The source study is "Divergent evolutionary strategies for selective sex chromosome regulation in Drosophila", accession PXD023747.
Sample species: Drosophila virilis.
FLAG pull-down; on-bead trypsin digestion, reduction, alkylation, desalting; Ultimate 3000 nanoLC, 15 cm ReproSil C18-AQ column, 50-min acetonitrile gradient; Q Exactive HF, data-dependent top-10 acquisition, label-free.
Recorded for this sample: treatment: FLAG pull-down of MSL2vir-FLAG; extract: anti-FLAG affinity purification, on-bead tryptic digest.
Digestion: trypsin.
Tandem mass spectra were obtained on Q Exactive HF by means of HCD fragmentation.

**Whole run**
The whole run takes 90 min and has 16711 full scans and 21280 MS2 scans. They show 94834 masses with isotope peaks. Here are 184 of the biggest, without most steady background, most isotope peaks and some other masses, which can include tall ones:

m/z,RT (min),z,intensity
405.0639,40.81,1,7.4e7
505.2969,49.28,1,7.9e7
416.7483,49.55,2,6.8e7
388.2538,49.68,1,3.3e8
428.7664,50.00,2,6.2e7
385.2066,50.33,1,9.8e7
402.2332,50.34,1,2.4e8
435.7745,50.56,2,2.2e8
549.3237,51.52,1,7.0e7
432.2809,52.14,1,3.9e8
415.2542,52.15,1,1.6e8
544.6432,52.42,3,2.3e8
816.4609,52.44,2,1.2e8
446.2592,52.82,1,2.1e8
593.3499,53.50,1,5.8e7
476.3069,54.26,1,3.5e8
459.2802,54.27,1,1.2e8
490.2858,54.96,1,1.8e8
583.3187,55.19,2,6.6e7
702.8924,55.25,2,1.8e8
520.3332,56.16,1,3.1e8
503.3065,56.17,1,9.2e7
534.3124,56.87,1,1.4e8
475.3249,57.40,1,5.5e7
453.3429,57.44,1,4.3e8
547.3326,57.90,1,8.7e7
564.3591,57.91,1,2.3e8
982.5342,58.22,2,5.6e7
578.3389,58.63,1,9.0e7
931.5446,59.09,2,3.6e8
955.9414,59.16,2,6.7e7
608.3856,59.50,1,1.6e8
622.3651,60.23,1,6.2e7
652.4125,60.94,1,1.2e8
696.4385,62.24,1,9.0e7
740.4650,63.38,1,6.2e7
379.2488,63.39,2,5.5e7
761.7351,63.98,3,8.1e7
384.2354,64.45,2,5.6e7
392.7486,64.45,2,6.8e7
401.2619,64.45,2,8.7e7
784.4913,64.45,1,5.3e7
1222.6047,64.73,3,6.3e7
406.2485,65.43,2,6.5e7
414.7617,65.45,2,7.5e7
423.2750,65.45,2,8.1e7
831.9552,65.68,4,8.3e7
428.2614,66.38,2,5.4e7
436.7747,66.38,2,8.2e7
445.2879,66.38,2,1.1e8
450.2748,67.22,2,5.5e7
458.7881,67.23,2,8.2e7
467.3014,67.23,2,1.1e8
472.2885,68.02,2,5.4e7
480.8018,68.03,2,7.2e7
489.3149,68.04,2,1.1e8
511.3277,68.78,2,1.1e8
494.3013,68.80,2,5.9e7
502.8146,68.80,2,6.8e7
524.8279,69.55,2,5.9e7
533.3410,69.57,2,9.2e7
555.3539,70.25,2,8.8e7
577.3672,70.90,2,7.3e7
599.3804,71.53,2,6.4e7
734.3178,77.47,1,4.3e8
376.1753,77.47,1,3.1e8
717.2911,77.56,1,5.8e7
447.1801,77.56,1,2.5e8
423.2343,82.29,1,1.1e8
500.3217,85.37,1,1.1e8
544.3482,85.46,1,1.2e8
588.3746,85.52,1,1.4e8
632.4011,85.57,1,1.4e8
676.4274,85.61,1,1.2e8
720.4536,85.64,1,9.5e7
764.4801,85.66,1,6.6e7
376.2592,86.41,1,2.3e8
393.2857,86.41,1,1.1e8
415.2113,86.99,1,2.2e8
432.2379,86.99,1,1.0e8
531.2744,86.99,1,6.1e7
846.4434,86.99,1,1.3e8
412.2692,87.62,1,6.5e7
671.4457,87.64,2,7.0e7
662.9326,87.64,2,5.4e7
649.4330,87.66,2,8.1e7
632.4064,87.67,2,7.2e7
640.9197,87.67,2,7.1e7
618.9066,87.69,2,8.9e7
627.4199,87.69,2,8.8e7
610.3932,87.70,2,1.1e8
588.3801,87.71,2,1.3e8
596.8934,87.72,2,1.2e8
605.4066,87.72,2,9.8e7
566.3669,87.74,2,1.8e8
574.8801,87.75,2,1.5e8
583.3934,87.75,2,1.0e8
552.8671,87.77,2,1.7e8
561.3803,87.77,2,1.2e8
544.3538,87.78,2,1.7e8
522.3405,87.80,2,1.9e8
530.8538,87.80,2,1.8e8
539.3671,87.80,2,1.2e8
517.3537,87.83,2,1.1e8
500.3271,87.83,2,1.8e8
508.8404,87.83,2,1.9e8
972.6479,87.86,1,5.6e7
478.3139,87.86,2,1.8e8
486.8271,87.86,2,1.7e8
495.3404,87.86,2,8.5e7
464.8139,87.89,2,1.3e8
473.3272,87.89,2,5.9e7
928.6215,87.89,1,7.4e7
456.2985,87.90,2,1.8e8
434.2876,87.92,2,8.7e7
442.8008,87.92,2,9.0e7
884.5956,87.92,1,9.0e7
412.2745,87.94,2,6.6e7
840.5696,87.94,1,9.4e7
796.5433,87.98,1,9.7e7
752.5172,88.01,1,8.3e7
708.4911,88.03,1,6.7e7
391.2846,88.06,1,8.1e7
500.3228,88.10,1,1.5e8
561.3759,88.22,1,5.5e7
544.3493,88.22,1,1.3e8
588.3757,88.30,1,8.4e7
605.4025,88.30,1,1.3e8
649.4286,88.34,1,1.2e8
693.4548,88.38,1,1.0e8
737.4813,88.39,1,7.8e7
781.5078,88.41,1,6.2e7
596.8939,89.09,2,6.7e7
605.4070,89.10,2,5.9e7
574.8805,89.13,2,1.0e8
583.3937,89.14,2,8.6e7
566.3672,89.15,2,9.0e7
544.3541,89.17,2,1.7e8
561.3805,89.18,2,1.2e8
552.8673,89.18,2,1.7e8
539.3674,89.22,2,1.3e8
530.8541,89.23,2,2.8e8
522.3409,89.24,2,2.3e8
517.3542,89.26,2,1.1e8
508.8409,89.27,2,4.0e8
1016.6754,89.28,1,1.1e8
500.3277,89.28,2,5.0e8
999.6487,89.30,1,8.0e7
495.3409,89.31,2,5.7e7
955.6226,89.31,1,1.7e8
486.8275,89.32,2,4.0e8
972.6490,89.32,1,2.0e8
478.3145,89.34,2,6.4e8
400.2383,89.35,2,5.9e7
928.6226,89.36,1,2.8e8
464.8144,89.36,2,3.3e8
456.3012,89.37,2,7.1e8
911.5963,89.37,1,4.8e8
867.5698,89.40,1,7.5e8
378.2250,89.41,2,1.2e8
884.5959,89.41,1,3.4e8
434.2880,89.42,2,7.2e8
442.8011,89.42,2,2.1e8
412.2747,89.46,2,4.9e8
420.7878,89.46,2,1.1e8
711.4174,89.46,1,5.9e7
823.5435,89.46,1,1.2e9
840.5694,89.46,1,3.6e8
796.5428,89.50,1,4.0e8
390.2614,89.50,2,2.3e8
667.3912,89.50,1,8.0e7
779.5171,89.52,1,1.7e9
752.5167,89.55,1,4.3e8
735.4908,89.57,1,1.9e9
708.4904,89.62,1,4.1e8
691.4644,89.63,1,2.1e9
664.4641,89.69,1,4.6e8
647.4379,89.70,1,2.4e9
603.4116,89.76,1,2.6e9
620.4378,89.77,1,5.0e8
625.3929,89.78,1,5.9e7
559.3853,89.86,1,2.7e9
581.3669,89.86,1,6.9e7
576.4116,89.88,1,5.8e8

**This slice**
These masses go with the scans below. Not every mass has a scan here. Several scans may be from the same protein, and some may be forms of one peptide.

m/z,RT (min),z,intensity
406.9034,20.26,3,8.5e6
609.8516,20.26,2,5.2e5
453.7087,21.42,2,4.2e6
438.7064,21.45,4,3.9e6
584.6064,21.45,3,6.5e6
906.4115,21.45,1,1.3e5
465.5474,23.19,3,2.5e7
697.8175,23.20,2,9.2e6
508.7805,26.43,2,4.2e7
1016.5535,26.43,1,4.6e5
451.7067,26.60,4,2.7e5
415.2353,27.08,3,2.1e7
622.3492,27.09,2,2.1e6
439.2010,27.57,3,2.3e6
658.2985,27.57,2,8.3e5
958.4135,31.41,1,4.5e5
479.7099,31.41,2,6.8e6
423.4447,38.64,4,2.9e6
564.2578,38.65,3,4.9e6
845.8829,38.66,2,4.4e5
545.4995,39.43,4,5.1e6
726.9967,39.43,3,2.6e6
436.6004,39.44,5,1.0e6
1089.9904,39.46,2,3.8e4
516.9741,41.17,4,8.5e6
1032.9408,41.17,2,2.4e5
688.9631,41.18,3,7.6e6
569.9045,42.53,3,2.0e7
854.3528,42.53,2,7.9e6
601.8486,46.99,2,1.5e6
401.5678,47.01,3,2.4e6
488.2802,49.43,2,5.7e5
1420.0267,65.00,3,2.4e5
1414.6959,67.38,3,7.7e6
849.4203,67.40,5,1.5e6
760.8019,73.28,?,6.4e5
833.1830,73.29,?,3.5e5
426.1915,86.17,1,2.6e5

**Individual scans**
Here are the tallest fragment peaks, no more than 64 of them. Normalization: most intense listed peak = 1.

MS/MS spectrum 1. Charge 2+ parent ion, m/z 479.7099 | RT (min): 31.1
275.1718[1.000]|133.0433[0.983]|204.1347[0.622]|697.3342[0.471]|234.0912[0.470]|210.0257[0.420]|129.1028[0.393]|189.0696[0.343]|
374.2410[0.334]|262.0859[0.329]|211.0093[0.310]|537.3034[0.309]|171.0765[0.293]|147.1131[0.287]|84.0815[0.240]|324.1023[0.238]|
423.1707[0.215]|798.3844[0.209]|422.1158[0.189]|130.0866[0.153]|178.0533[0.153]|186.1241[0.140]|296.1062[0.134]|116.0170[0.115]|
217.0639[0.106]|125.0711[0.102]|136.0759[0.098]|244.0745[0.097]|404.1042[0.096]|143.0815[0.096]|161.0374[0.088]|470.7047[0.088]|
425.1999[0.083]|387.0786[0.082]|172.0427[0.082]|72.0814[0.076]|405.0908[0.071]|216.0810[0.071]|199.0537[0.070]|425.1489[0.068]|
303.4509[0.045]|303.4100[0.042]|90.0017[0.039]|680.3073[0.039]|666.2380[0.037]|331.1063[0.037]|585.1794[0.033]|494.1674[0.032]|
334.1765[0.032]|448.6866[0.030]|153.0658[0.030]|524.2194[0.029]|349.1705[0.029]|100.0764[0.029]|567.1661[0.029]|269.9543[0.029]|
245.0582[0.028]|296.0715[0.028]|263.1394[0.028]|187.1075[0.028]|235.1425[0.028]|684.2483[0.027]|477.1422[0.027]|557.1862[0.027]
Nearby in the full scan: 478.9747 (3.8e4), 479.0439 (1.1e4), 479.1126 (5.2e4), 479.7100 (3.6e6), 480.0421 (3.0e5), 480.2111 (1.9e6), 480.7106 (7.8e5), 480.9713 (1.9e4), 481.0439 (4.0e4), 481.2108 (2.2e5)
Explained peaks: 147.1131 y1; 204.1347 y2; 275.1718 y3; 374.2410 y4; 537.3034 y5; 697.3342 y6; 349.1705 y6++; 798.3844 y7; 262.0859 b2; 422.1158 b3; 585.1794 b4; 684.2483 b5; 129.1028 y1-H2O; 130.0866 y1-NH3; 186.1241 y2-H2O; 187.1075 y2-NH3; 680.3073 y6-NH3; 244.0745 b2-H2O; 404.1042 b3-H2O; 567.1661 b4-H2O; 666.2380 b5-H2O; 133.0433 a1; 234.0912 a2; 557.1862 a4; 470.7047 prec-H2O++; 235.1425 int(YV-CO); 263.1394 int(YV); 296.1062 int(C[Carbamidomethyl]Y-CO); 324.1023 int(C[Carbamidomethyl]Y); 334.1765 int(YVA); 423.1707 int(C[Carbamidomethyl]YV); 425.1489 int(TC[Carbamidomethyl]Y); 524.2194 int(TC[Carbamidomethyl]YV); 72.0814 imm. V; 84.0815 imm. K-NH3; 136.0759 imm. Y
Top candidate: C[Carbamidomethyl]TC[Carbamidomethyl]YVAGK
Match confidence: 99%

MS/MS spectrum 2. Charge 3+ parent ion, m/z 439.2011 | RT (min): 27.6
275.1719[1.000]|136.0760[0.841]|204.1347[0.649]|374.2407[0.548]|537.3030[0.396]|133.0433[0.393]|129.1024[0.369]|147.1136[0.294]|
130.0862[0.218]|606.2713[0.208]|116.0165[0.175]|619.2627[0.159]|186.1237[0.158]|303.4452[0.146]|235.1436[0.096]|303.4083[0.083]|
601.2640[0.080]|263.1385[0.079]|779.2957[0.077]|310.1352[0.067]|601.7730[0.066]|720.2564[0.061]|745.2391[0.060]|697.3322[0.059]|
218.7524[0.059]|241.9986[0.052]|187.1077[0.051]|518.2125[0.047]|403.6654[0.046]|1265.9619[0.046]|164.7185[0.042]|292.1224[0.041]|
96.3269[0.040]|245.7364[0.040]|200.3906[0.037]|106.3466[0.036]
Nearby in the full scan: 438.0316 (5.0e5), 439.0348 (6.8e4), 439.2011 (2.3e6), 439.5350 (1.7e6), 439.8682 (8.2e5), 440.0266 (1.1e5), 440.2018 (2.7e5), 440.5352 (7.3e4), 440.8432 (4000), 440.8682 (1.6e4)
Compared with scan 1, the neutral mass is about 357.18 Da heavier. The peaks in common include that scan's y1, y2, y3, y4, y5 and y6. Shifted by that mass: scan 1's b2 to 619.2627 (b5 here), b3 to 779.2957 (b6 here).
Explained peaks: 147.1136 y1; 204.1347 y2; 275.1719 y3; 374.2407 y4; 537.3030 y5; 697.3322 y6; 518.2125 b4; 619.2627 b5; 310.1352 b5++; 779.2957 b6; 129.1024 y1-H2O; 130.0862 y1-NH3; 186.1237 y2-H2O; 187.1077 y2-NH3; 235.1436 int(YV-CO); 263.1385 int(YV); 133.0433 imm. C(cam); 136.0760 imm. Y
Top candidate: NSRC[Carbamidomethyl]TC[Carbamidomethyl]YVAGK
Match confidence: 99%

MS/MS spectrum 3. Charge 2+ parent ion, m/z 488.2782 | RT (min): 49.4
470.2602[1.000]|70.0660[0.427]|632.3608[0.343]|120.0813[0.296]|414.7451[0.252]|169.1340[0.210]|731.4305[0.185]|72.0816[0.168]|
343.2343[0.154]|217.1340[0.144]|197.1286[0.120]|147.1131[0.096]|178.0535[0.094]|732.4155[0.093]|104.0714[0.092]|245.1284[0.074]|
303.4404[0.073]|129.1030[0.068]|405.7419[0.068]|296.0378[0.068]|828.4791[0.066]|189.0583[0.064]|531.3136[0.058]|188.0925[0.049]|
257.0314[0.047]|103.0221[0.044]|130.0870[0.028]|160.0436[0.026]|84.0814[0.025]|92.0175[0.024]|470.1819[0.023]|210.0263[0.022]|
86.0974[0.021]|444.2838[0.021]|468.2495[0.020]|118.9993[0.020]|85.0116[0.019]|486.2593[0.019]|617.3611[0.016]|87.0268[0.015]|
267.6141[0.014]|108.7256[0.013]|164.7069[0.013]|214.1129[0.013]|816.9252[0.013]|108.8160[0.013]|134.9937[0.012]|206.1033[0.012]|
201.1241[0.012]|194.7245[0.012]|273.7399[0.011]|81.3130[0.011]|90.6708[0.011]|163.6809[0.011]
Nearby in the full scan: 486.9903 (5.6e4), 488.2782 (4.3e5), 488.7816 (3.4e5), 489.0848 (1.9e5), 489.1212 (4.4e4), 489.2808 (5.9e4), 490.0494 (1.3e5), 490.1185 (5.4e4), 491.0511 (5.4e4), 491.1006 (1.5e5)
Explained peaks: 147.1131 y1; 343.2343 y3; 444.2838 y4; 531.3136 y5; 632.3608 y6; 731.4305 y7; 828.4791 y8; 414.7451 y8++; 245.1284 b2; 129.1030 y1-H2O; 130.0870 y1-NH3; 405.7419 y8-H2O++; 217.1340 a2; 169.1340 int(PV-CO); 197.1286 int(PV); 201.1241 int(VT); 486.2593 int(PVTST); 70.0660 imm. P; 72.0816 imm. V; 84.0814 imm. K-NH3; 120.0813 imm. F
Top candidate: FPVTSTPVK
Match confidence: 99%

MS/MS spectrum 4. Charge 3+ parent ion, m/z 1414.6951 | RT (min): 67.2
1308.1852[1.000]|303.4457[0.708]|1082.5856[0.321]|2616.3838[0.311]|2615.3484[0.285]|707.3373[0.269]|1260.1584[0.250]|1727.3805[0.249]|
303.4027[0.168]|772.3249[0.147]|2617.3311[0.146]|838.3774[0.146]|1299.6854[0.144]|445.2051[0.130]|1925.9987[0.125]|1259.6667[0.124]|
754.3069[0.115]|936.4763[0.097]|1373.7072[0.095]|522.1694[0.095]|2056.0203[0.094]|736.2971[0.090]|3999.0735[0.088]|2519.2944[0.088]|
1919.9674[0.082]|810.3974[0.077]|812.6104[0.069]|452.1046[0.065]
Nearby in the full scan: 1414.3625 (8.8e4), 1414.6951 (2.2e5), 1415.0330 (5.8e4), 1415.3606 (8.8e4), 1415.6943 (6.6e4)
Explained peaks: 1082.5856 y10; 1925.9987 y18; 1259.6667 y24++; 2615.3484 y25; 1308.1852 y25++; 1373.7072 y26++; 1299.6854 y25-NH3++; 772.3249 b8-NH3; 707.3373 int(PEFAYV); 1260.1584 y24++ 13C
Top candidate: SNDGNTSIPEFAYVMPPPAVVEPTLESQSTPSPTEQPAKK with an M+1 precursor
Match confidence: 45%
Alternatives: SN[Deamidated]DGNTSIPEFAYVMPPPAVVEPTLESQSTPSPTEQPAKK, 5%; SNDGN[Deamidated]TSIPEFAYVMPPPAVVEPTLESQSTPSPTEQPAKK, 5%

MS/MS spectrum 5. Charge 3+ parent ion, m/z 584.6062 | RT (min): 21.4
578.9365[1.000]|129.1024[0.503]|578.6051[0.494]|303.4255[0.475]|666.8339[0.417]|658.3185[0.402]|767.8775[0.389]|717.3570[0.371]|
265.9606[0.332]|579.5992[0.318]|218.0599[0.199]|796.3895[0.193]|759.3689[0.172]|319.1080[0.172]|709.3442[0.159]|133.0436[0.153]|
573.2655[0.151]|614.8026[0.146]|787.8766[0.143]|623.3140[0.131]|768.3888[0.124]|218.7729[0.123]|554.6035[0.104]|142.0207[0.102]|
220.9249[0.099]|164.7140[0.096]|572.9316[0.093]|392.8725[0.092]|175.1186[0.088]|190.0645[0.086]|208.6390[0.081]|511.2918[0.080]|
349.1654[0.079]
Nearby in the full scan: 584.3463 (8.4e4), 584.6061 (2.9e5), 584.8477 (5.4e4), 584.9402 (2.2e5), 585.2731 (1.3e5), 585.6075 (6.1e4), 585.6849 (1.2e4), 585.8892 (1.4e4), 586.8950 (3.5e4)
Explained peaks: 175.1186 y1; 623.3140 y11++; 666.8339 y12++; 717.3570 y13++; 767.8775 y14++; 796.3895 y15++; 218.0599 b2; 319.1080 b3; 614.8026 y11-NH3++; 658.3185 y12-NH3++; 759.3689 y14-NH3++; 787.8766 y15-NH3++; 133.0436 a1; 190.0645 a2; 578.6051 prec-H2O+++; 578.9365 prec-NH3+++
Top candidate: C[Carbamidomethyl]GTTSAPGRATC[Carbamidomethyl]RNSR
Match confidence: 90%

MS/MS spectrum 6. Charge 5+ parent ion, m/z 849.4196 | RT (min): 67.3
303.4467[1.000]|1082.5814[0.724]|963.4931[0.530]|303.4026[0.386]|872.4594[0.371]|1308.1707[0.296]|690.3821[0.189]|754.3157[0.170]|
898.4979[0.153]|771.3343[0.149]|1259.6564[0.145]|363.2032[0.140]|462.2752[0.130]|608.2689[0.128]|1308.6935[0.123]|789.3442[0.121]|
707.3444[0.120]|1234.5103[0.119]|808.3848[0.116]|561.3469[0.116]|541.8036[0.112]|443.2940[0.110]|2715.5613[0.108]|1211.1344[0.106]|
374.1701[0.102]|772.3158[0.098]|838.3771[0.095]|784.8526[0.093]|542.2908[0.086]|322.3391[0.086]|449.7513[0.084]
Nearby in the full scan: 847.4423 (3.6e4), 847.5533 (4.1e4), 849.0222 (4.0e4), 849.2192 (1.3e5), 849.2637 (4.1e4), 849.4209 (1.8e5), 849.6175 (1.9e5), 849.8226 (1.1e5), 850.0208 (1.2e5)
Explained peaks: 443.2940 y4; 898.4979 y8; 449.7513 y8++; 1082.5814 y10; 541.8036 y10++; 963.4931 y18++; 1211.1344 y23++; 1259.6564 y24++; 1308.1707 y25++; 872.4594 y25+++; 789.3442 b8; 771.3343 b8-H2O; 772.3158 b8-NH3; 363.2032 int(PPPA); 374.1701 int(PEF); 608.2689 int(PEFAY)
Top candidate: SNDGNTSIPEFAYVMPPPAVVEPTLESQSTPSPTEQPAKK with an M+2 precursor
Match confidence: 60%

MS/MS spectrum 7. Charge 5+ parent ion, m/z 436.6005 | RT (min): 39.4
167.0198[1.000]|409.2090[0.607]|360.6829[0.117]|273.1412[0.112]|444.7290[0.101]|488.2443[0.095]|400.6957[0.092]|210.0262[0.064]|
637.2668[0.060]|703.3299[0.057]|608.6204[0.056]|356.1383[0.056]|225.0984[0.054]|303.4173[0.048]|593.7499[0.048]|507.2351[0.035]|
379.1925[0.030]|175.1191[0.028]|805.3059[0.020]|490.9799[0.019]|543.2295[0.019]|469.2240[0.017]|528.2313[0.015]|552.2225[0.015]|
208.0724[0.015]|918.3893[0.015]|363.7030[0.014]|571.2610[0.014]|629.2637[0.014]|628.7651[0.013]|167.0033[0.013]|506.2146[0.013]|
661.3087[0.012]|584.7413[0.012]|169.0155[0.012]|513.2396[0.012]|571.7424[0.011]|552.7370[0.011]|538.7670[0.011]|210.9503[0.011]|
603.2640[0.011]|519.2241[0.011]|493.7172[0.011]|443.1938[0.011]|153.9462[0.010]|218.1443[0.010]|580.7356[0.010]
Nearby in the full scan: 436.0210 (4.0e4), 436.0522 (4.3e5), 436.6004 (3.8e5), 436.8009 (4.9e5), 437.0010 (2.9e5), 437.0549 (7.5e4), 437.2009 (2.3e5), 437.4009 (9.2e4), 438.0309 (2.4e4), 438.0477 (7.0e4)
Explained peaks: 175.1191 y1; 507.2351 y4; 360.6829 y6++; 409.2090 y7++; 273.1412 y7+++; 444.7290 y8++; 488.2443 y9++; 538.7670 y10++; 608.6204 y16+++; 356.1383 b3; 469.2240 b4; 703.3299 y6-NH3; 400.6957 y7-NH3++; 543.2295 b9-H2O++; 593.7499 b10-H2O++; 637.2668 b11-H2O++; 225.0984 int(SH)
Top candidate: MSHIC[Carbamidomethyl]RC[Carbamidomethyl]GTTSAPGRATC[Carbamidomethyl]R
Match confidence: 99%

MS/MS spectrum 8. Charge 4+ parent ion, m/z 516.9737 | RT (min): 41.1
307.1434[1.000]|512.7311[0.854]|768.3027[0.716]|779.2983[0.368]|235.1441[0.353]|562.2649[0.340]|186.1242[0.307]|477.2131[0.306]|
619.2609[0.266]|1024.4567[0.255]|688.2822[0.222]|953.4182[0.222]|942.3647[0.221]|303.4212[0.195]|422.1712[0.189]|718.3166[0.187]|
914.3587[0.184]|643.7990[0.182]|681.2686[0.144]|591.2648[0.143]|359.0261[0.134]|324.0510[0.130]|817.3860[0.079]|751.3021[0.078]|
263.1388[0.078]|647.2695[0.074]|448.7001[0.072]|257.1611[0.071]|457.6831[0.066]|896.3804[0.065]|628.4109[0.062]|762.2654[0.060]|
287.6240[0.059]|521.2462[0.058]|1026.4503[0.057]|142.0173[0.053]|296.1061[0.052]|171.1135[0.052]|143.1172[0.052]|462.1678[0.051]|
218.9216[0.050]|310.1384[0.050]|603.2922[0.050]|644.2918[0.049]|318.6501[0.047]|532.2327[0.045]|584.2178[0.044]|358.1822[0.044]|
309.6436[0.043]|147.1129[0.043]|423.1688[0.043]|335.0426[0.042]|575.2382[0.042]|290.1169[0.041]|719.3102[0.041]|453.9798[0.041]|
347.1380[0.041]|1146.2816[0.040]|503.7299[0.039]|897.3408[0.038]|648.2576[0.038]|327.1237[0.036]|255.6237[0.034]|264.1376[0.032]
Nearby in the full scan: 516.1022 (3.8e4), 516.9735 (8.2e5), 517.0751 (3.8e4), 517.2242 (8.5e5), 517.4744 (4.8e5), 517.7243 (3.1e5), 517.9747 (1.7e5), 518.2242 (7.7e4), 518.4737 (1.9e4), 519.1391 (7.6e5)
Against scan 2, this peptide measures about 749.28 Da heavier. Shared peaks include scan 2's b5, b5++, b6 and y1. Moved by the same mass: that scan's y2 to 953.4182 (y8 here), y3 to 1024.4567 (y9 here).
Explained peaks: 147.1129 y1; 307.1434 y2; 422.1712 y3; 681.2686 y5; 768.3027 y6; 448.7001 y7++; 953.4182 y8; 477.2131 y8++; 1024.4567 y9; 512.7311 y9++; 562.2649 y10++; 643.7990 y11++; 358.1822 b3; 619.2609 b5; 310.1384 b5++; 779.2983 b6; 942.3647 b7; 290.1169 y2-NH3; 503.7299 y9-H2O++; 762.2654 b6-NH3; 591.2648 a5; 751.3021 a6; 914.3587 a7; 143.1172 int(VA-CO); 171.1135 int(VA); 186.1242 int(GK); 235.1441 int(YV-CO); 257.1611 int(AGK); 263.1388 int(YV); 347.1380 int(SC[Carbamidomethyl]V); 423.1688 int(C[Carbamidomethyl]YV); 462.1678 int(SC[Carbamidomethyl]VD)
Top candidate: NSRC[Carbamidomethyl]TC[Carbamidomethyl]YVAGKSC[Carbamidomethyl]VDC[Carbamidomethyl]K
Match confidence: 99%

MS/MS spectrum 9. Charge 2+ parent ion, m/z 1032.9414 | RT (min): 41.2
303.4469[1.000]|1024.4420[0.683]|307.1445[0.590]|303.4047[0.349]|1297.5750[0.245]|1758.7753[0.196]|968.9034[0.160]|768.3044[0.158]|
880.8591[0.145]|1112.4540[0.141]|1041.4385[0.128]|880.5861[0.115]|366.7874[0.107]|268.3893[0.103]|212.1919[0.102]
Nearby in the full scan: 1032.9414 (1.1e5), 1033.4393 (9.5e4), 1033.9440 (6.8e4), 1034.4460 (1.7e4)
The same neutral mass as scan 8, in a different charge state and at about the same time. Shared peaks include scan 8's y2, y6 and y9.
Explained peaks: 307.1445 y2; 768.3044 y6; 1024.4420 y9; 1041.4385 b8; 1112.4540 b9; 1297.5750 b11
Top candidate: NSRC[Carbamidomethyl]TC[Carbamidomethyl]YVAGKSC[Carbamidomethyl]VDC[Carbamidomethyl]K
Match confidence: 90%

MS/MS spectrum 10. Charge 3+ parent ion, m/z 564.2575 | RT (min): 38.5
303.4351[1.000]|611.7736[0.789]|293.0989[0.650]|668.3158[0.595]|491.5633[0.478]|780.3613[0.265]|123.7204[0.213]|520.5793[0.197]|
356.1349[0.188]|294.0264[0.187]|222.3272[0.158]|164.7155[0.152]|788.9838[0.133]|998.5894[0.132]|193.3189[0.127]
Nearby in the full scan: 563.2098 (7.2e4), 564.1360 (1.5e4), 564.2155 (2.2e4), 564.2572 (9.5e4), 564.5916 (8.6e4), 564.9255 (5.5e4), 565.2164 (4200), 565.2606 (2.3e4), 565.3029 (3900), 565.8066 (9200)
Explained peaks: 611.7736 y11++; 668.3158 y12++; 491.5633 y13+++; 780.3613 y14++; 520.5793 y14+++; 356.1349 b3
Top candidate: MSHIC[Carbamidomethyl]RC[Carbamidomethyl]GTTSAPGR
Match confidence: 60%

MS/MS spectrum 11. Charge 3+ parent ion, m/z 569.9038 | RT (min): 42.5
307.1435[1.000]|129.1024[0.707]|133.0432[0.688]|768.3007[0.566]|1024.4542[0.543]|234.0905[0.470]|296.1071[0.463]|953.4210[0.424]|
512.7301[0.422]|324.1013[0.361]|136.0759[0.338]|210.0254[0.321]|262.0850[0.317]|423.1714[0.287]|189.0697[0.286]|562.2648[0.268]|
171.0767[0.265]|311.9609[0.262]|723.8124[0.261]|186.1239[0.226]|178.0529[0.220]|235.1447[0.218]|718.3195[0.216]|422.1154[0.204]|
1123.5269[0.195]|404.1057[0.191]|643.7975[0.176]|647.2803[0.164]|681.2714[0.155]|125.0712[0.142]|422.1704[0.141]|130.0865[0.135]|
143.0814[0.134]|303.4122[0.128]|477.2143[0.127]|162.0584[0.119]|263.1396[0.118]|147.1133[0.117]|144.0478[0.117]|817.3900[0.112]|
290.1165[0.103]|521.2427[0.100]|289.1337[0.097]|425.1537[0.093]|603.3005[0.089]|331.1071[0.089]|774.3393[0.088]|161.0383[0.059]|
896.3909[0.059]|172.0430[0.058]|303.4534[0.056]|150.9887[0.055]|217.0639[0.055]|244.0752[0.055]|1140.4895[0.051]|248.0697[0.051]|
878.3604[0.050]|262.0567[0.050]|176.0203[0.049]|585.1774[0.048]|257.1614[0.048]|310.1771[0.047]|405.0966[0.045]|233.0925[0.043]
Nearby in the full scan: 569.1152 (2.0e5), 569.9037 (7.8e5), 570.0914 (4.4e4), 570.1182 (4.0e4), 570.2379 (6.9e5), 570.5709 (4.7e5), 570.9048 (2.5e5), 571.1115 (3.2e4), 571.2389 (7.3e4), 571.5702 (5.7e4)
Against scan 8, the neutral mass is about 357.18 Da lighter. Shared peaks include that scan's y5, y6, y8, y8++, y9, y9++, y10++ and y11++. Moved by the same mass: scan 8's b5 to 262.0850 (b2 here), b6 to 422.1154 (b3 here), b7 to 585.1774 (b4 here).
Explained peaks: 147.1133 y1; 307.1435 y2; 422.1704 y3; 521.2427 y4; 681.2714 y5; 768.3007 y6; 896.3909 y7; 953.4210 y8; 477.2143 y8++; 1024.4542 y9; 512.7301 y9++; 1123.5269 y10; 562.2648 y10++; 643.7975 y11++; 723.8124 y12++; 774.3393 y13++; 262.0850 b2; 422.1154 b3; 585.1774 b4; 129.1024 y1-H2O; 130.0865 y1-NH3; 289.1337 y2-H2O; 290.1165 y2-NH3; 244.0752 b2-H2O; 404.1057 b3-H2O; 133.0432 a1; 234.0905 a2; 186.1239 int(GK); 235.1447 int(YV-CO); 248.0697 int(SC[Carbamidomethyl]); 257.1614 int(AGK); 263.1396 int(YV); 296.1071 int(C[Carbamidomethyl]Y-CO); 324.1013 int(C[Carbamidomethyl]Y); 423.1714 int(C[Carbamidomethyl]YV); 136.0759 imm. Y
Top candidate: C[Carbamidomethyl]TC[Carbamidomethyl]YVAGKSC[Carbamidomethyl]VDC[Carbamidomethyl]K
Match confidence: 99%

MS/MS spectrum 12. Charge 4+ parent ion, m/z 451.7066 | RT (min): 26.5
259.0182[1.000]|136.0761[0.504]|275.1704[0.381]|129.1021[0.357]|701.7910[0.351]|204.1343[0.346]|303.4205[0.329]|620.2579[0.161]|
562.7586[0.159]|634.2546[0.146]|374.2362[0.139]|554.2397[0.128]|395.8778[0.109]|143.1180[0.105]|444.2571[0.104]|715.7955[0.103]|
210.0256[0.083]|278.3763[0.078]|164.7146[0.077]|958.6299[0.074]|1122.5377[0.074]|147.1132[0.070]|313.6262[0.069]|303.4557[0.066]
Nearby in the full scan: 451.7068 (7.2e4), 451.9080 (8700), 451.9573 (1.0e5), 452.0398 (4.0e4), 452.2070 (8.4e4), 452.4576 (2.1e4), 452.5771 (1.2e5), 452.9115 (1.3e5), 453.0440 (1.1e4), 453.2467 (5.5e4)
Against scan 2, this peptide measures about 488.22 Da heavier. Shared peaks include that scan's y1, y2, y3 and y4. Shifted by that mass, divided by the ion's charge: that scan's b5++ to 554.2397 (b9++ here).
Explained peaks: 147.1132 y1; 204.1343 y2; 275.1704 y3; 374.2362 y4; 554.2397 b9++; 634.2546 b10++; 715.7955 b11++; 129.1021 y1-H2O; 136.0761 imm. Y
Top candidate: ATC[Carbamidomethyl]RNSRC[Carbamidomethyl]TC[Carbamidomethyl]YVAGK
Match confidence: 90%

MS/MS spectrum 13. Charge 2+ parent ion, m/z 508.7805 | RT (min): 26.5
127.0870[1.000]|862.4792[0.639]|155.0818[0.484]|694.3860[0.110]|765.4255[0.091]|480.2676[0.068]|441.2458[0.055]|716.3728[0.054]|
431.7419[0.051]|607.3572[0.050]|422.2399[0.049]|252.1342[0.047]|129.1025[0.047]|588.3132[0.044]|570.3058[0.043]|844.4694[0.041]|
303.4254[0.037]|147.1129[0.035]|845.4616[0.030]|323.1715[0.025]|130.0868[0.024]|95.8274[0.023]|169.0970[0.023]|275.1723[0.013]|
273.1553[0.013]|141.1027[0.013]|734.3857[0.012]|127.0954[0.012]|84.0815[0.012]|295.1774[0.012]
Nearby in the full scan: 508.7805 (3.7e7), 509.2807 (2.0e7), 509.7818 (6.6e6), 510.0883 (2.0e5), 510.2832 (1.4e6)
Explained peaks: 147.1129 y1; 275.1723 y2; 422.2399 y3; 607.3572 y5; 694.3860 y6; 765.4255 y7; 862.4792 y8; 431.7419 y8++; 480.2676 y9++; 155.0818 b2; 252.1342 b3; 323.1715 b4; 129.1025 y1-H2O; 130.0868 y1-NH3; 844.4694 y8-H2O; 127.0870 a2; 295.1774 a4; 141.1027 int(PA-CO); 169.0970 int(PA); 273.1553 int(SGK); 441.2458 int(PASGK); 588.3132 int(PASGKF); 84.0815 imm. K-NH3
Top candidate: GPPASGKFQK
Match confidence: 99%

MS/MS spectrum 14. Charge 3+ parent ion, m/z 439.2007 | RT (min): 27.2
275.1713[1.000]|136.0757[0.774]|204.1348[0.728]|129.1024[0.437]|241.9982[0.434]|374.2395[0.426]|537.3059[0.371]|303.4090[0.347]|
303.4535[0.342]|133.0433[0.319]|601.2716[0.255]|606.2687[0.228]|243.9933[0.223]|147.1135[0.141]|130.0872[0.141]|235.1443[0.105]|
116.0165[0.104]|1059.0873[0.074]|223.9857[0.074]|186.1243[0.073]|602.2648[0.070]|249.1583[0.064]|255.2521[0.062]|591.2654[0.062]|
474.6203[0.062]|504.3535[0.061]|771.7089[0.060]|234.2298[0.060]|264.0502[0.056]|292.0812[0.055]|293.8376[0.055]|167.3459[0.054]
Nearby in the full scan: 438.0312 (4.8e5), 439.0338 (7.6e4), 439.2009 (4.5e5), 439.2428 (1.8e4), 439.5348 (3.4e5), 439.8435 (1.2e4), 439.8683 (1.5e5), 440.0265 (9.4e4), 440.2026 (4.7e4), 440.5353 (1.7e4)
The same precursor as scan 2 and at about the same time. Recurring here: that scan's y1, y2, y3, y4 and y5.
Explained peaks: 147.1135 y1; 204.1348 y2; 275.1713 y3; 374.2395 y4; 537.3059 y5; 601.2716 y10++; 129.1024 y1-H2O; 130.0872 y1-NH3; 186.1243 y2-H2O; 133.0433 imm. C(cam); 136.0757 imm. Y
Top candidate: NSRC[Carbamidomethyl]TC[Carbamidomethyl]YVAGK
Match confidence: 99%

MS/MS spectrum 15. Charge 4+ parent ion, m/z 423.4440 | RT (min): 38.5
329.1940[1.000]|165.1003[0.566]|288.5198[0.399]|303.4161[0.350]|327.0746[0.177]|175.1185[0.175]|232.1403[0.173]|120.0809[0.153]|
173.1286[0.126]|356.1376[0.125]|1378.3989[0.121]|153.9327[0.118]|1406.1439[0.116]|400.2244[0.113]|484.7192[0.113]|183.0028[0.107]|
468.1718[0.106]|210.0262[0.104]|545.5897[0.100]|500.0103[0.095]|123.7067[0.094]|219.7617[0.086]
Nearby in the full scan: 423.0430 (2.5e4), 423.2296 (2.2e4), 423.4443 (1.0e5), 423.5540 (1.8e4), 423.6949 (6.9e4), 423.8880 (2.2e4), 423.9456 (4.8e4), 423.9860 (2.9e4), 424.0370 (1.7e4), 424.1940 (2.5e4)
Compared with scan 7, the neutral mass is about 488.22 Da lighter. Shared peaks include scan 7's b3 and y1. Shifted by that mass, divided by the ion's charge: that scan's y7++ to 165.1003 (y3++ here).
Explained peaks: 175.1185 y1; 232.1403 y2; 329.1940 y3; 165.1003 y3++; 356.1376 b3
Top candidate: MSHIC[Carbamidomethyl]RC[Carbamidomethyl]GTTSAPGR
Match confidence: 90%

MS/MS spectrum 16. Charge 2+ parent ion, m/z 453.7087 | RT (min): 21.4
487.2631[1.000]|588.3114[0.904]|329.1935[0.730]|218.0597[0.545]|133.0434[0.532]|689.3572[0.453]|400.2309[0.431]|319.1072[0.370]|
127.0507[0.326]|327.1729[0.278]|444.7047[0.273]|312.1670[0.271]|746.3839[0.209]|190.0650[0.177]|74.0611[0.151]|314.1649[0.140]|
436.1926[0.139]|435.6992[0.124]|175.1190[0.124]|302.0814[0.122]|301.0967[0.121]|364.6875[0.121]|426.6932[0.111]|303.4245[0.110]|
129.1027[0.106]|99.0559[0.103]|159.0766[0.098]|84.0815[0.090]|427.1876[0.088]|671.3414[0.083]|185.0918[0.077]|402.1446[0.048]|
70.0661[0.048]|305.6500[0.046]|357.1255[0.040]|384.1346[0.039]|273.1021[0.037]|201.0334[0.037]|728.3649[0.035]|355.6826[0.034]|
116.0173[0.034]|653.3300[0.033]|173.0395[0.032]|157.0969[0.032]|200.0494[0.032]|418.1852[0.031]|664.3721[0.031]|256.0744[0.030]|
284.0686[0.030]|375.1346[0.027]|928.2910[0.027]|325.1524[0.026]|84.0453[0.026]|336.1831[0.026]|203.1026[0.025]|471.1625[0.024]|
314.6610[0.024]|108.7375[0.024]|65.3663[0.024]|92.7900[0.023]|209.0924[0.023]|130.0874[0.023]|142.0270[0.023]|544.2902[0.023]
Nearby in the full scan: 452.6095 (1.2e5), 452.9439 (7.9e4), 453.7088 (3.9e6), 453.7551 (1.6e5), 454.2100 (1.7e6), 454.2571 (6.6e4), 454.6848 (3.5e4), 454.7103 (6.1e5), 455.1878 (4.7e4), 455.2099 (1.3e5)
Compared with scan 5, the neutral mass is about 845.39 Da lighter. Recurring here: scan 5's b2, b3 and y1.
Explained peaks: 175.1190 y1; 329.1935 y3; 400.2309 y4; 487.2631 y5; 588.3114 y6; 689.3572 y7; 746.3839 y8; 218.0597 b2; 319.1072 b3; 312.1670 y3-NH3; 671.3414 y7-H2O; 728.3649 y8-H2O; 364.6875 y8-H2O++; 200.0494 b2-H2O; 301.0967 b3-H2O; 402.1446 b4-H2O; 133.0434 a1; 190.0650 a2; 444.7047 prec-H2O++; 159.0766 int(GT); 185.0918 int(TT-H2O); 203.1026 int(TT); 70.0661 imm. P; 74.0611 imm. T
Top candidate: C[Carbamidomethyl]GTTSAPGR
Match confidence: 99%

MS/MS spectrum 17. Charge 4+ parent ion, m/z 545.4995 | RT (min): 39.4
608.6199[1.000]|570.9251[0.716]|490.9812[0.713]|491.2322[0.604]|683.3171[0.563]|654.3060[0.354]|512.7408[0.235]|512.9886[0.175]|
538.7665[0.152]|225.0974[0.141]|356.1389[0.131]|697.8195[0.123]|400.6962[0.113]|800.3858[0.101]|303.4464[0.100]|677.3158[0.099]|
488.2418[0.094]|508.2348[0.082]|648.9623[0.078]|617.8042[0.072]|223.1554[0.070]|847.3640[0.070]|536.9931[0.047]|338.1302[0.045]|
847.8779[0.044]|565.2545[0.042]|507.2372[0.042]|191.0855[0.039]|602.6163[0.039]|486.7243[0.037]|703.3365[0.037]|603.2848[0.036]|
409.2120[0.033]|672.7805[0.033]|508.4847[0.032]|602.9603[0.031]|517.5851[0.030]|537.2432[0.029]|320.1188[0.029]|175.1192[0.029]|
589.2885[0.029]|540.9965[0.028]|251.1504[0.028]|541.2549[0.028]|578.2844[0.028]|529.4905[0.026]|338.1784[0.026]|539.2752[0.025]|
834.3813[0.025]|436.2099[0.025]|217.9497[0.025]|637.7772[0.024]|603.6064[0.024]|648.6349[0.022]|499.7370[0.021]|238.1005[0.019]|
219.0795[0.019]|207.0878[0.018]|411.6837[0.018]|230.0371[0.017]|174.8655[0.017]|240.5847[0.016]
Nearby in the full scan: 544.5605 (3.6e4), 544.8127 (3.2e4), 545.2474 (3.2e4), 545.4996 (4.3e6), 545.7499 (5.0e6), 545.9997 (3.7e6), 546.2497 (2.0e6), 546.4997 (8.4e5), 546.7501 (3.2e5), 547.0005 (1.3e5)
Same neutral mass as scan 7, at another charge and at about the same time. Recurring here: scan 7's b3, y1, y4, y7++, y9++, y10++ and y16+++.
Explained peaks: 175.1192 y1; 507.2372 y4; 409.2120 y7++; 488.2418 y9++; 538.7665 y10++; 589.2885 y11++; 617.8042 y12++; 697.8195 y13++; 517.5851 y14+++; 570.9251 y15+++; 608.6199 y16+++; 654.3060 y17+++; 490.9812 y17++++; 683.3171 y18+++; 512.7408 y18++++; 219.0795 b2; 356.1389 b3; 703.3365 y6-NH3; 800.3858 y7-NH3; 400.6962 y7-NH3++; 436.2099 y8-NH3++; 847.3640 y15-NH3++; 338.1302 b3-H2O; 672.7805 b12-H2O++; 191.0855 a2; 540.9965 prec-H2O++++; 207.0878 int(SH-H2O); 223.1554 int(HI-CO); 225.0974 int(SH); 251.1504 int(HI); 491.2322 y17++++ 13C; 512.9886 y18++++ 13C
Top candidate: MSHIC[Carbamidomethyl]RC[Carbamidomethyl]GTTSAPGRATC[Carbamidomethyl]R
Match confidence: 99%

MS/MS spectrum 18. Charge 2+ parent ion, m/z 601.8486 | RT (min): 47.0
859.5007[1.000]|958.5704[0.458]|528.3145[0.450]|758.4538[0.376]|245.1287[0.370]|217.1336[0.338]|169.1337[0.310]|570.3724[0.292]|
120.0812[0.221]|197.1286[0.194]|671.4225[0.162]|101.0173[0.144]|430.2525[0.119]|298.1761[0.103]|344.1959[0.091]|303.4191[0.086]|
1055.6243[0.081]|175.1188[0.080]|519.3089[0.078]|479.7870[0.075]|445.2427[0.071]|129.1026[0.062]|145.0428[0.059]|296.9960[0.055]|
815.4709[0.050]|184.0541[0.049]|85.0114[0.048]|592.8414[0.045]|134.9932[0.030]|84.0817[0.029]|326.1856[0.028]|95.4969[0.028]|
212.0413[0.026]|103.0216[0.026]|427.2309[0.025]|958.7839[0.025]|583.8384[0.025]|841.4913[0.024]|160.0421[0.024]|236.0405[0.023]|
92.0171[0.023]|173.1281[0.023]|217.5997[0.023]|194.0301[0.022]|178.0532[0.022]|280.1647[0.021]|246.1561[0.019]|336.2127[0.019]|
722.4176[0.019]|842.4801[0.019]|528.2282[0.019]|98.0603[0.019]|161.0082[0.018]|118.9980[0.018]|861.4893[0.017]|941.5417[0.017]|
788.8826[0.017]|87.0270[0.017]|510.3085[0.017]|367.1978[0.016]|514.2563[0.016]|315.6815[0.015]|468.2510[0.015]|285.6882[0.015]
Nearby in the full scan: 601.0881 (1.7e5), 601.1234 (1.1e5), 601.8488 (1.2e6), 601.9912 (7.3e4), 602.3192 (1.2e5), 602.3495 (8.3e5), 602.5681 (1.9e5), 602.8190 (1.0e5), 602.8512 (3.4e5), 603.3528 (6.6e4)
Relative to scan 3, the neutral mass is about 227.14 Da heavier. The peaks in common include scan 3's b2. Shifted by that mass: that scan's y3 to 570.3724 (y5 here), y4 to 671.4225 (y6 here), y5 to 758.4538 (y7 here), y6 to 859.5007 (y8 here), y7 to 958.5704 (y9 here).
Explained peaks: 175.1188 y1; 246.1561 y2; 570.3724 y5; 285.6882 y5++; 671.4225 y6; 336.2127 y6++; 758.4538 y7; 859.5007 y8; 430.2525 y8++; 958.5704 y9; 479.7870 y9++; 1055.6243 y10; 528.3145 y10++; 245.1287 b2; 344.1959 b3; 445.2427 b4; 841.4913 y8-H2O; 842.4801 y8-NH3; 941.5417 y9-NH3; 519.3089 y10-H2O++; 326.1856 b3-H2O; 427.2309 b4-H2O; 217.1336 a2; 592.8414 prec-H2O++; 169.1337 int(PV-CO); 197.1286 int(PV); 280.1647 int(PVT-H2O); 298.1761 int(PVT); 84.0817 imm. K-NH3; 120.0812 imm. F
Top candidate: FPVTSTPVKAR
Match confidence: 99%

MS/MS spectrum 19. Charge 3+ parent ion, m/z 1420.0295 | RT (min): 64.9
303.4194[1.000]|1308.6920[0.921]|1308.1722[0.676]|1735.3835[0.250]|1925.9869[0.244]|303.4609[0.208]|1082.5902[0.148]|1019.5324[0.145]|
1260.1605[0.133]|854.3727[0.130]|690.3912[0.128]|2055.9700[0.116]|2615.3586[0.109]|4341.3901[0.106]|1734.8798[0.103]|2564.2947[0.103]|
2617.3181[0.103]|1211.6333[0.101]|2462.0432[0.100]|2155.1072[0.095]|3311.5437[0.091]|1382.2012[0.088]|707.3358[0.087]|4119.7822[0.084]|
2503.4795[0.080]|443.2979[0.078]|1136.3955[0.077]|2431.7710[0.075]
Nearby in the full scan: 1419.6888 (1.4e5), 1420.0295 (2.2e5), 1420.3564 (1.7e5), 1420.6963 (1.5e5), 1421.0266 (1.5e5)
Explained peaks: 443.2979 y4; 1082.5902 y10; 1925.9869 y18; 2615.3586 y25; 1308.1722 y25++; 1734.8798 y32++; 2055.9700 b39++; 707.3358 int(PEFAYV); 1735.3835 y32++ 13C
Top candidate: SNDGNTSIPEFAYVM[Oxidation]PPPAVVEPTLESQSTPSPTEQPAKK with an M+1 precursor
Match confidence: 55%

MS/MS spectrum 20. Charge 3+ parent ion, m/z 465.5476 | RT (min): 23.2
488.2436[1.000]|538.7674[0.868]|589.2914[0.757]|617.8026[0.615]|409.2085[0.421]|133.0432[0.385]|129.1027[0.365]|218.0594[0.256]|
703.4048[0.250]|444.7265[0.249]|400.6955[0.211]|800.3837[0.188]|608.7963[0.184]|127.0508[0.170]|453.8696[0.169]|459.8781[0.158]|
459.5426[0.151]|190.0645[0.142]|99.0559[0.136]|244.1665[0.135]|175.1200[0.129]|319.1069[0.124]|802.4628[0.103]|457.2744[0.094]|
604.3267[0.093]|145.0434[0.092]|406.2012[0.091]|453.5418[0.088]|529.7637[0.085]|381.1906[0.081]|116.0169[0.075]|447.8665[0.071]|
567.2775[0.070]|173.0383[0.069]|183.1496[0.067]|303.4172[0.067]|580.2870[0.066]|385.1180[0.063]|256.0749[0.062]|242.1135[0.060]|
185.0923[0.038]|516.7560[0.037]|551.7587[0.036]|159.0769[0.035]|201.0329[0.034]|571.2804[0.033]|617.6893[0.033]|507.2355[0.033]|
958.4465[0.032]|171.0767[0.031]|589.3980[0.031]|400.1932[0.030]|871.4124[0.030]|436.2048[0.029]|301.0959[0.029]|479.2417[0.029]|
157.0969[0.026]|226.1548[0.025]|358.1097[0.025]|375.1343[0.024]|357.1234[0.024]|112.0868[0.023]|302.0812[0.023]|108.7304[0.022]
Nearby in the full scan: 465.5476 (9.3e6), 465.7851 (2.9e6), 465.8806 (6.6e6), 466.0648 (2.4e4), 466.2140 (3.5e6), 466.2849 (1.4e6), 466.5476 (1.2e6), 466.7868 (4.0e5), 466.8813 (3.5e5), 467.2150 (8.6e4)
Relative to scan 5, this peptide measures about 357.18 Da lighter. The peaks in common include scan 5's b2, b3 and y1. Moved by the same mass, divided by the ion's charge: that scan's y11++ to 444.7265 (y8++ here), y12++ to 488.2436 (y9++ here), y13++ to 538.7674 (y10++ here), y14++ to 589.2914 (y11++ here), y15++ to 617.8026 (y12++ here).
Explained peaks: 175.1200 y1; 507.2355 y4; 409.2085 y7++; 444.7265 y8++; 488.2436 y9++; 538.7674 y10++; 589.2914 y11++; 617.8026 y12++; 218.0594 b2; 319.1069 b3; 800.3837 y7-NH3; 400.6955 y7-NH3++; 958.4465 y9-NH3; 479.2417 y9-H2O++; 529.7637 y10-H2O++; 580.2870 y11-H2O++; 608.7963 y12-H2O++; 301.0959 b3-H2O; 133.0432 a1; 190.0645 a2; 459.5426 prec-H2O+++; 159.0769 int(GT); 112.0868 imm. R-NH3; 459.8781 prec-H2O+++ 13C
Top candidate: C[Carbamidomethyl]GTTSAPGRATC[Carbamidomethyl]R
Match confidence: 99%

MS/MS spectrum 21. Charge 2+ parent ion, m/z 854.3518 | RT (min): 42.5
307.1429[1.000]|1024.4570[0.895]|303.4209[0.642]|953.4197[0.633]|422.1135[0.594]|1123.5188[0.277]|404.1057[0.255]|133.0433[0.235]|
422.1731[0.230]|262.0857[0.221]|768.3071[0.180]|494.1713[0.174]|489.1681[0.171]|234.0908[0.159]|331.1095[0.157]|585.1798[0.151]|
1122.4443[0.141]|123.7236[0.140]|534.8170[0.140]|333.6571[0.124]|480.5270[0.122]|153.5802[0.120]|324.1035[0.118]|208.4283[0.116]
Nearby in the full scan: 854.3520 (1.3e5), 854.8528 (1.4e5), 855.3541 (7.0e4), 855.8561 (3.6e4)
The same neutral mass as scan 11, at another charge and at about the same time. The peaks in common include that scan's b3, b4, y2, y3, y6, y8, y9 and y10.
Explained peaks: 307.1429 y2; 422.1731 y3; 768.3071 y6; 953.4197 y8; 1024.4570 y9; 1123.5188 y10; 262.0857 b2; 422.1135 b3; 585.1798 b4; 404.1057 b3-H2O; 133.0433 a1; 234.0908 a2; 324.1035 int(C[Carbamidomethyl]Y)
Top candidate: C[Carbamidomethyl]TC[Carbamidomethyl]YVAGKSC[Carbamidomethyl]VDC[Carbamidomethyl]K
Match confidence: 99%

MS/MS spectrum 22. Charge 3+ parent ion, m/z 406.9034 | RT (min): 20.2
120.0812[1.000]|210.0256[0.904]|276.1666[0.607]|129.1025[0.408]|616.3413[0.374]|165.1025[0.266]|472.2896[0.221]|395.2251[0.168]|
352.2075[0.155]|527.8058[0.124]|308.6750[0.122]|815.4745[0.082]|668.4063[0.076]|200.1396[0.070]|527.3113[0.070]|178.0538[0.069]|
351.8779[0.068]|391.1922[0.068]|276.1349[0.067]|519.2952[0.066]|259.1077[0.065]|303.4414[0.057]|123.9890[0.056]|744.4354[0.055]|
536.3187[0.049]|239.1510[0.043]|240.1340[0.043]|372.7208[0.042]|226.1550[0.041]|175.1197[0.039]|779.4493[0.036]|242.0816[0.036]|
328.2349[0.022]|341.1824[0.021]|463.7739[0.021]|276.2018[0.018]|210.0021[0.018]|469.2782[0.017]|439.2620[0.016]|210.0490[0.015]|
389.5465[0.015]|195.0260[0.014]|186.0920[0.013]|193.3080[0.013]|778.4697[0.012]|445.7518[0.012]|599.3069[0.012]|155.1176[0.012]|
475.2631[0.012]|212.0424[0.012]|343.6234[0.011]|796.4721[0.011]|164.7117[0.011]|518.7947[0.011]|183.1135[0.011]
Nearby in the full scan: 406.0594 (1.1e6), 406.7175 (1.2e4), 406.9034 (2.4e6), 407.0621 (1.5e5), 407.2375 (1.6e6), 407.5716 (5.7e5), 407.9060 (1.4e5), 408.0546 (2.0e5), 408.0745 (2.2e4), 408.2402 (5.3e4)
Explained peaks: 175.1197 y1; 276.1666 y2; 391.1922 y3; 519.2952 y4; 616.3413 y5; 308.6750 y5++; 744.4354 y6; 372.7208 y6++; 815.4745 y7; 472.2896 y8++; 536.3187 y9++; 276.1349 b2; 475.2631 b4; 599.3069 y5-NH3; 463.7739 y8-NH3++; 527.3113 y9-H2O++; 527.8058 y9-NH3++; 259.1077 b2-NH3; 200.1396 int(KA); 226.1550 int(KP); 328.2349 int(KAK); 341.1824 int(PKD); 469.2782 int(KPKD); 120.0812 imm. F
Top candidate: FQKAKPKDTR
Match confidence: 99%

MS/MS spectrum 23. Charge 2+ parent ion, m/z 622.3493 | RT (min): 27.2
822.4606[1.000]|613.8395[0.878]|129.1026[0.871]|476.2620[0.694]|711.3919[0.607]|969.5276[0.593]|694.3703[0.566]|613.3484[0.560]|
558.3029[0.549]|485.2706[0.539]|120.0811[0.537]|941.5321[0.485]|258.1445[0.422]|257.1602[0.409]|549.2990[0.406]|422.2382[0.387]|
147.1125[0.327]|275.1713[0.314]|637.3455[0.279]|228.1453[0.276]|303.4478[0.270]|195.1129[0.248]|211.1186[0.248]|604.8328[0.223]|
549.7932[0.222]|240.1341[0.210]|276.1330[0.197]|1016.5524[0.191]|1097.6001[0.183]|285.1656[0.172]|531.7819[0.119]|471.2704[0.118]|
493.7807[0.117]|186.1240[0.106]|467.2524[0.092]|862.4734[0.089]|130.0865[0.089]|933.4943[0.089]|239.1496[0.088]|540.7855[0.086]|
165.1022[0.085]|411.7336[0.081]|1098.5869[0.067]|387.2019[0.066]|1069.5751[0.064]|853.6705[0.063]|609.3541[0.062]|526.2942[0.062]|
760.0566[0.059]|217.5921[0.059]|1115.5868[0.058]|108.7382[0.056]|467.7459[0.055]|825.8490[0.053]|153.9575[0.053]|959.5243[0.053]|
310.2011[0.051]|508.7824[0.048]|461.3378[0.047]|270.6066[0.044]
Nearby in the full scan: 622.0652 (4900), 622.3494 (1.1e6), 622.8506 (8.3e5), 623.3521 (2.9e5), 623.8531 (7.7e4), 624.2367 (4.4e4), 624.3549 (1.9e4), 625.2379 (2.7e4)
Compared with scan 13, this peptide measures about 227.14 Da heavier. Recurring here: that scan's y1, y2, y3 and y8.
Explained peaks: 147.1125 y1; 275.1713 y2; 422.2382 y3; 862.4734 y8; 959.5243 y9; 1016.5524 y10; 508.7824 y10++; 228.1453 b2; 285.1656 b3; 637.3455 b7; 694.3703 b8; 822.4606 b9; 411.7336 b9++; 969.5276 b10; 485.2706 b10++; 1097.6001 b11; 549.2990 b11++; 129.1026 y1-H2O; 130.0865 y1-NH3; 257.1602 y2-H2O; 258.1445 y2-NH3; 941.5321 y9-H2O; 471.2704 y9-H2O++; 211.1186 b2-NH3; 476.2620 b10-H2O++; 540.7855 b11-NH3++; 613.3484 prec-H2O++; 613.8395 prec-NH3++; 186.1240 int(GK); 195.1129 int(PP); 276.1330 int(FQ); 120.0811 imm. F
Top candidate: ARGPPASGKFQK
Match confidence: 99%

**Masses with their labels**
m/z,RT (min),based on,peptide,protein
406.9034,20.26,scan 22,FQKAKPKDTR,Dvir\msl-2
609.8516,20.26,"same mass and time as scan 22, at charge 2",FQKAKPKDTR,Dvir\msl-2
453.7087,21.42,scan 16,C[Carbamidomethyl]GTTSAPGR,Dvir\msl-2
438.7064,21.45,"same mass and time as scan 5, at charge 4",C[Carbamidomethyl]GTTSAPGRATC[Carbamidomethyl]RNSR,Dvir\msl-2
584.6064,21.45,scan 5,C[Carbamidomethyl]GTTSAPGRATC[Carbamidomethyl]RNSR,Dvir\msl-2
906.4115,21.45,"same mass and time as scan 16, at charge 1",C[Carbamidomethyl]GTTSAPGR,Dvir\msl-2
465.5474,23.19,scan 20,C[Carbamidomethyl]GTTSAPGRATC[Carbamidomethyl]R,Dvir\msl-2
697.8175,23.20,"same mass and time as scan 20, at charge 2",C[Carbamidomethyl]GTTSAPGRATC[Carbamidomethyl]R,Dvir\msl-2
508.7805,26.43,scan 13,GPPASGKFQK,Dvir\msl-2
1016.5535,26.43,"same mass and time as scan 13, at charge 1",GPPASGKFQK,Dvir\msl-2
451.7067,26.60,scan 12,ATC[Carbamidomethyl]RNSRC[Carbamidomethyl]TC[Carbamidomethyl]YVAGK,Dvir\msl-2
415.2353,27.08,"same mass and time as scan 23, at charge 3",ARGPPASGKFQK,Dvir\msl-2
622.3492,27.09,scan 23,ARGPPASGKFQK,Dvir\msl-2
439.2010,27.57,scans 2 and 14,NSRC[Carbamidomethyl]TC[Carbamidomethyl]YVAGK,Dvir\msl-2
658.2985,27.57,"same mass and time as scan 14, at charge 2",NSRC[Carbamidomethyl]TC[Carbamidomethyl]YVAGK,Dvir\msl-2
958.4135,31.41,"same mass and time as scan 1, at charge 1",C[Carbamidomethyl]TC[Carbamidomethyl]YVAGK,Dvir\msl-2
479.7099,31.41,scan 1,C[Carbamidomethyl]TC[Carbamidomethyl]YVAGK,Dvir\msl-2
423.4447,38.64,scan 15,MSHIC[Carbamidomethyl]RC[Carbamidomethyl]GTTSAPGR,Dvir\msl-2
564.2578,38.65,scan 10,MSHIC[Carbamidomethyl]RC[Carbamidomethyl]GTTSAPGR (uncertain),"Dvir\msl-2, if the peptide is right"
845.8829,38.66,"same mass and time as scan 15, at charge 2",MSHIC[Carbamidomethyl]RC[Carbamidomethyl]GTTSAPGR,Dvir\msl-2
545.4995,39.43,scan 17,MSHIC[Carbamidomethyl]RC[Carbamidomethyl]GTTSAPGRATC[Carbamidomethyl]R,Dvir\msl-2
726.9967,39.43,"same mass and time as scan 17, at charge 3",MSHIC[Carbamidomethyl]RC[Carbamidomethyl]GTTSAPGRATC[Carbamidomethyl]R,Dvir\msl-2
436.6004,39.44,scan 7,MSHIC[Carbamidomethyl]RC[Carbamidomethyl]GTTSAPGRATC[Carbamidomethyl]R,Dvir\msl-2
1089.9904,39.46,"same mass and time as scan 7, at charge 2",MSHIC[Carbamidomethyl]RC[Carbamidomethyl]GTTSAPGRATC[Carbamidomethyl]R,Dvir\msl-2
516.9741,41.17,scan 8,NSRC[Carbamidomethyl]TC[Carbamidomethyl]YVAGKSC[Carbamidomethyl]VDC[Carbamidomethyl]K,Dvir\msl-2
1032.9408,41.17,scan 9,NSRC[Carbamidomethyl]TC[Carbamidomethyl]YVAGKSC[Carbamidomethyl]VDC[Carbamidomethyl]K,Dvir\msl-2
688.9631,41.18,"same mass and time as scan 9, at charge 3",NSRC[Carbamidomethyl]TC[Carbamidomethyl]YVAGKSC[Carbamidomethyl]VDC[Carbamidomethyl]K,Dvir\msl-2
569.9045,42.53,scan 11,C[Carbamidomethyl]TC[Carbamidomethyl]YVAGKSC[Carbamidomethyl]VDC[Carbamidomethyl]K,Dvir\msl-2
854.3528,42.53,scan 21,C[Carbamidomethyl]TC[Carbamidomethyl]YVAGKSC[Carbamidomethyl]VDC[Carbamidomethyl]K,Dvir\msl-2
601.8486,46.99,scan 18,FPVTSTPVKAR,Dvir\msl-2
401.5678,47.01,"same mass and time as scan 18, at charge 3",FPVTSTPVKAR,Dvir\msl-2
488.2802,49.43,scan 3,FPVTSTPVK,Dvir\msl-2
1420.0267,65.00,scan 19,SNDGNTSIPEFAYVM[Oxidation]PPPAVVEPTLESQSTPSPTEQPAKK with an M+1 precursor (uncertain),"Dvir\msl-2, if the peptide is right"
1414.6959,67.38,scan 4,SNDGNTSIPEFAYVMPPPAVVEPTLESQSTPSPTEQPAKK with an M+1 precursor (only a guess),"Dvir\msl-2, if the peptide is right"
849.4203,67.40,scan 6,SNDGNTSIPEFAYVMPPPAVVEPTLESQSTPSPTEQPAKK with an M+2 precursor (uncertain),"Dvir\msl-2, if the peptide is right"
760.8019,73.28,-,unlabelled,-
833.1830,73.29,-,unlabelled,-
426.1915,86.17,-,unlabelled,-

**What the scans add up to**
- Scans 1, 2, 3, 5, 7, 8, 9, 11, 12, 13, 14, 15, 16, 17, 18, 20, 21, 22 and 23: 15 peptides of Msl-2, isoform A (Dvir\msl-2, B4LSG7). These scans cover residues 491-554 of its 812 residues. Scans 4, 6, 10 and 19 may belong here too.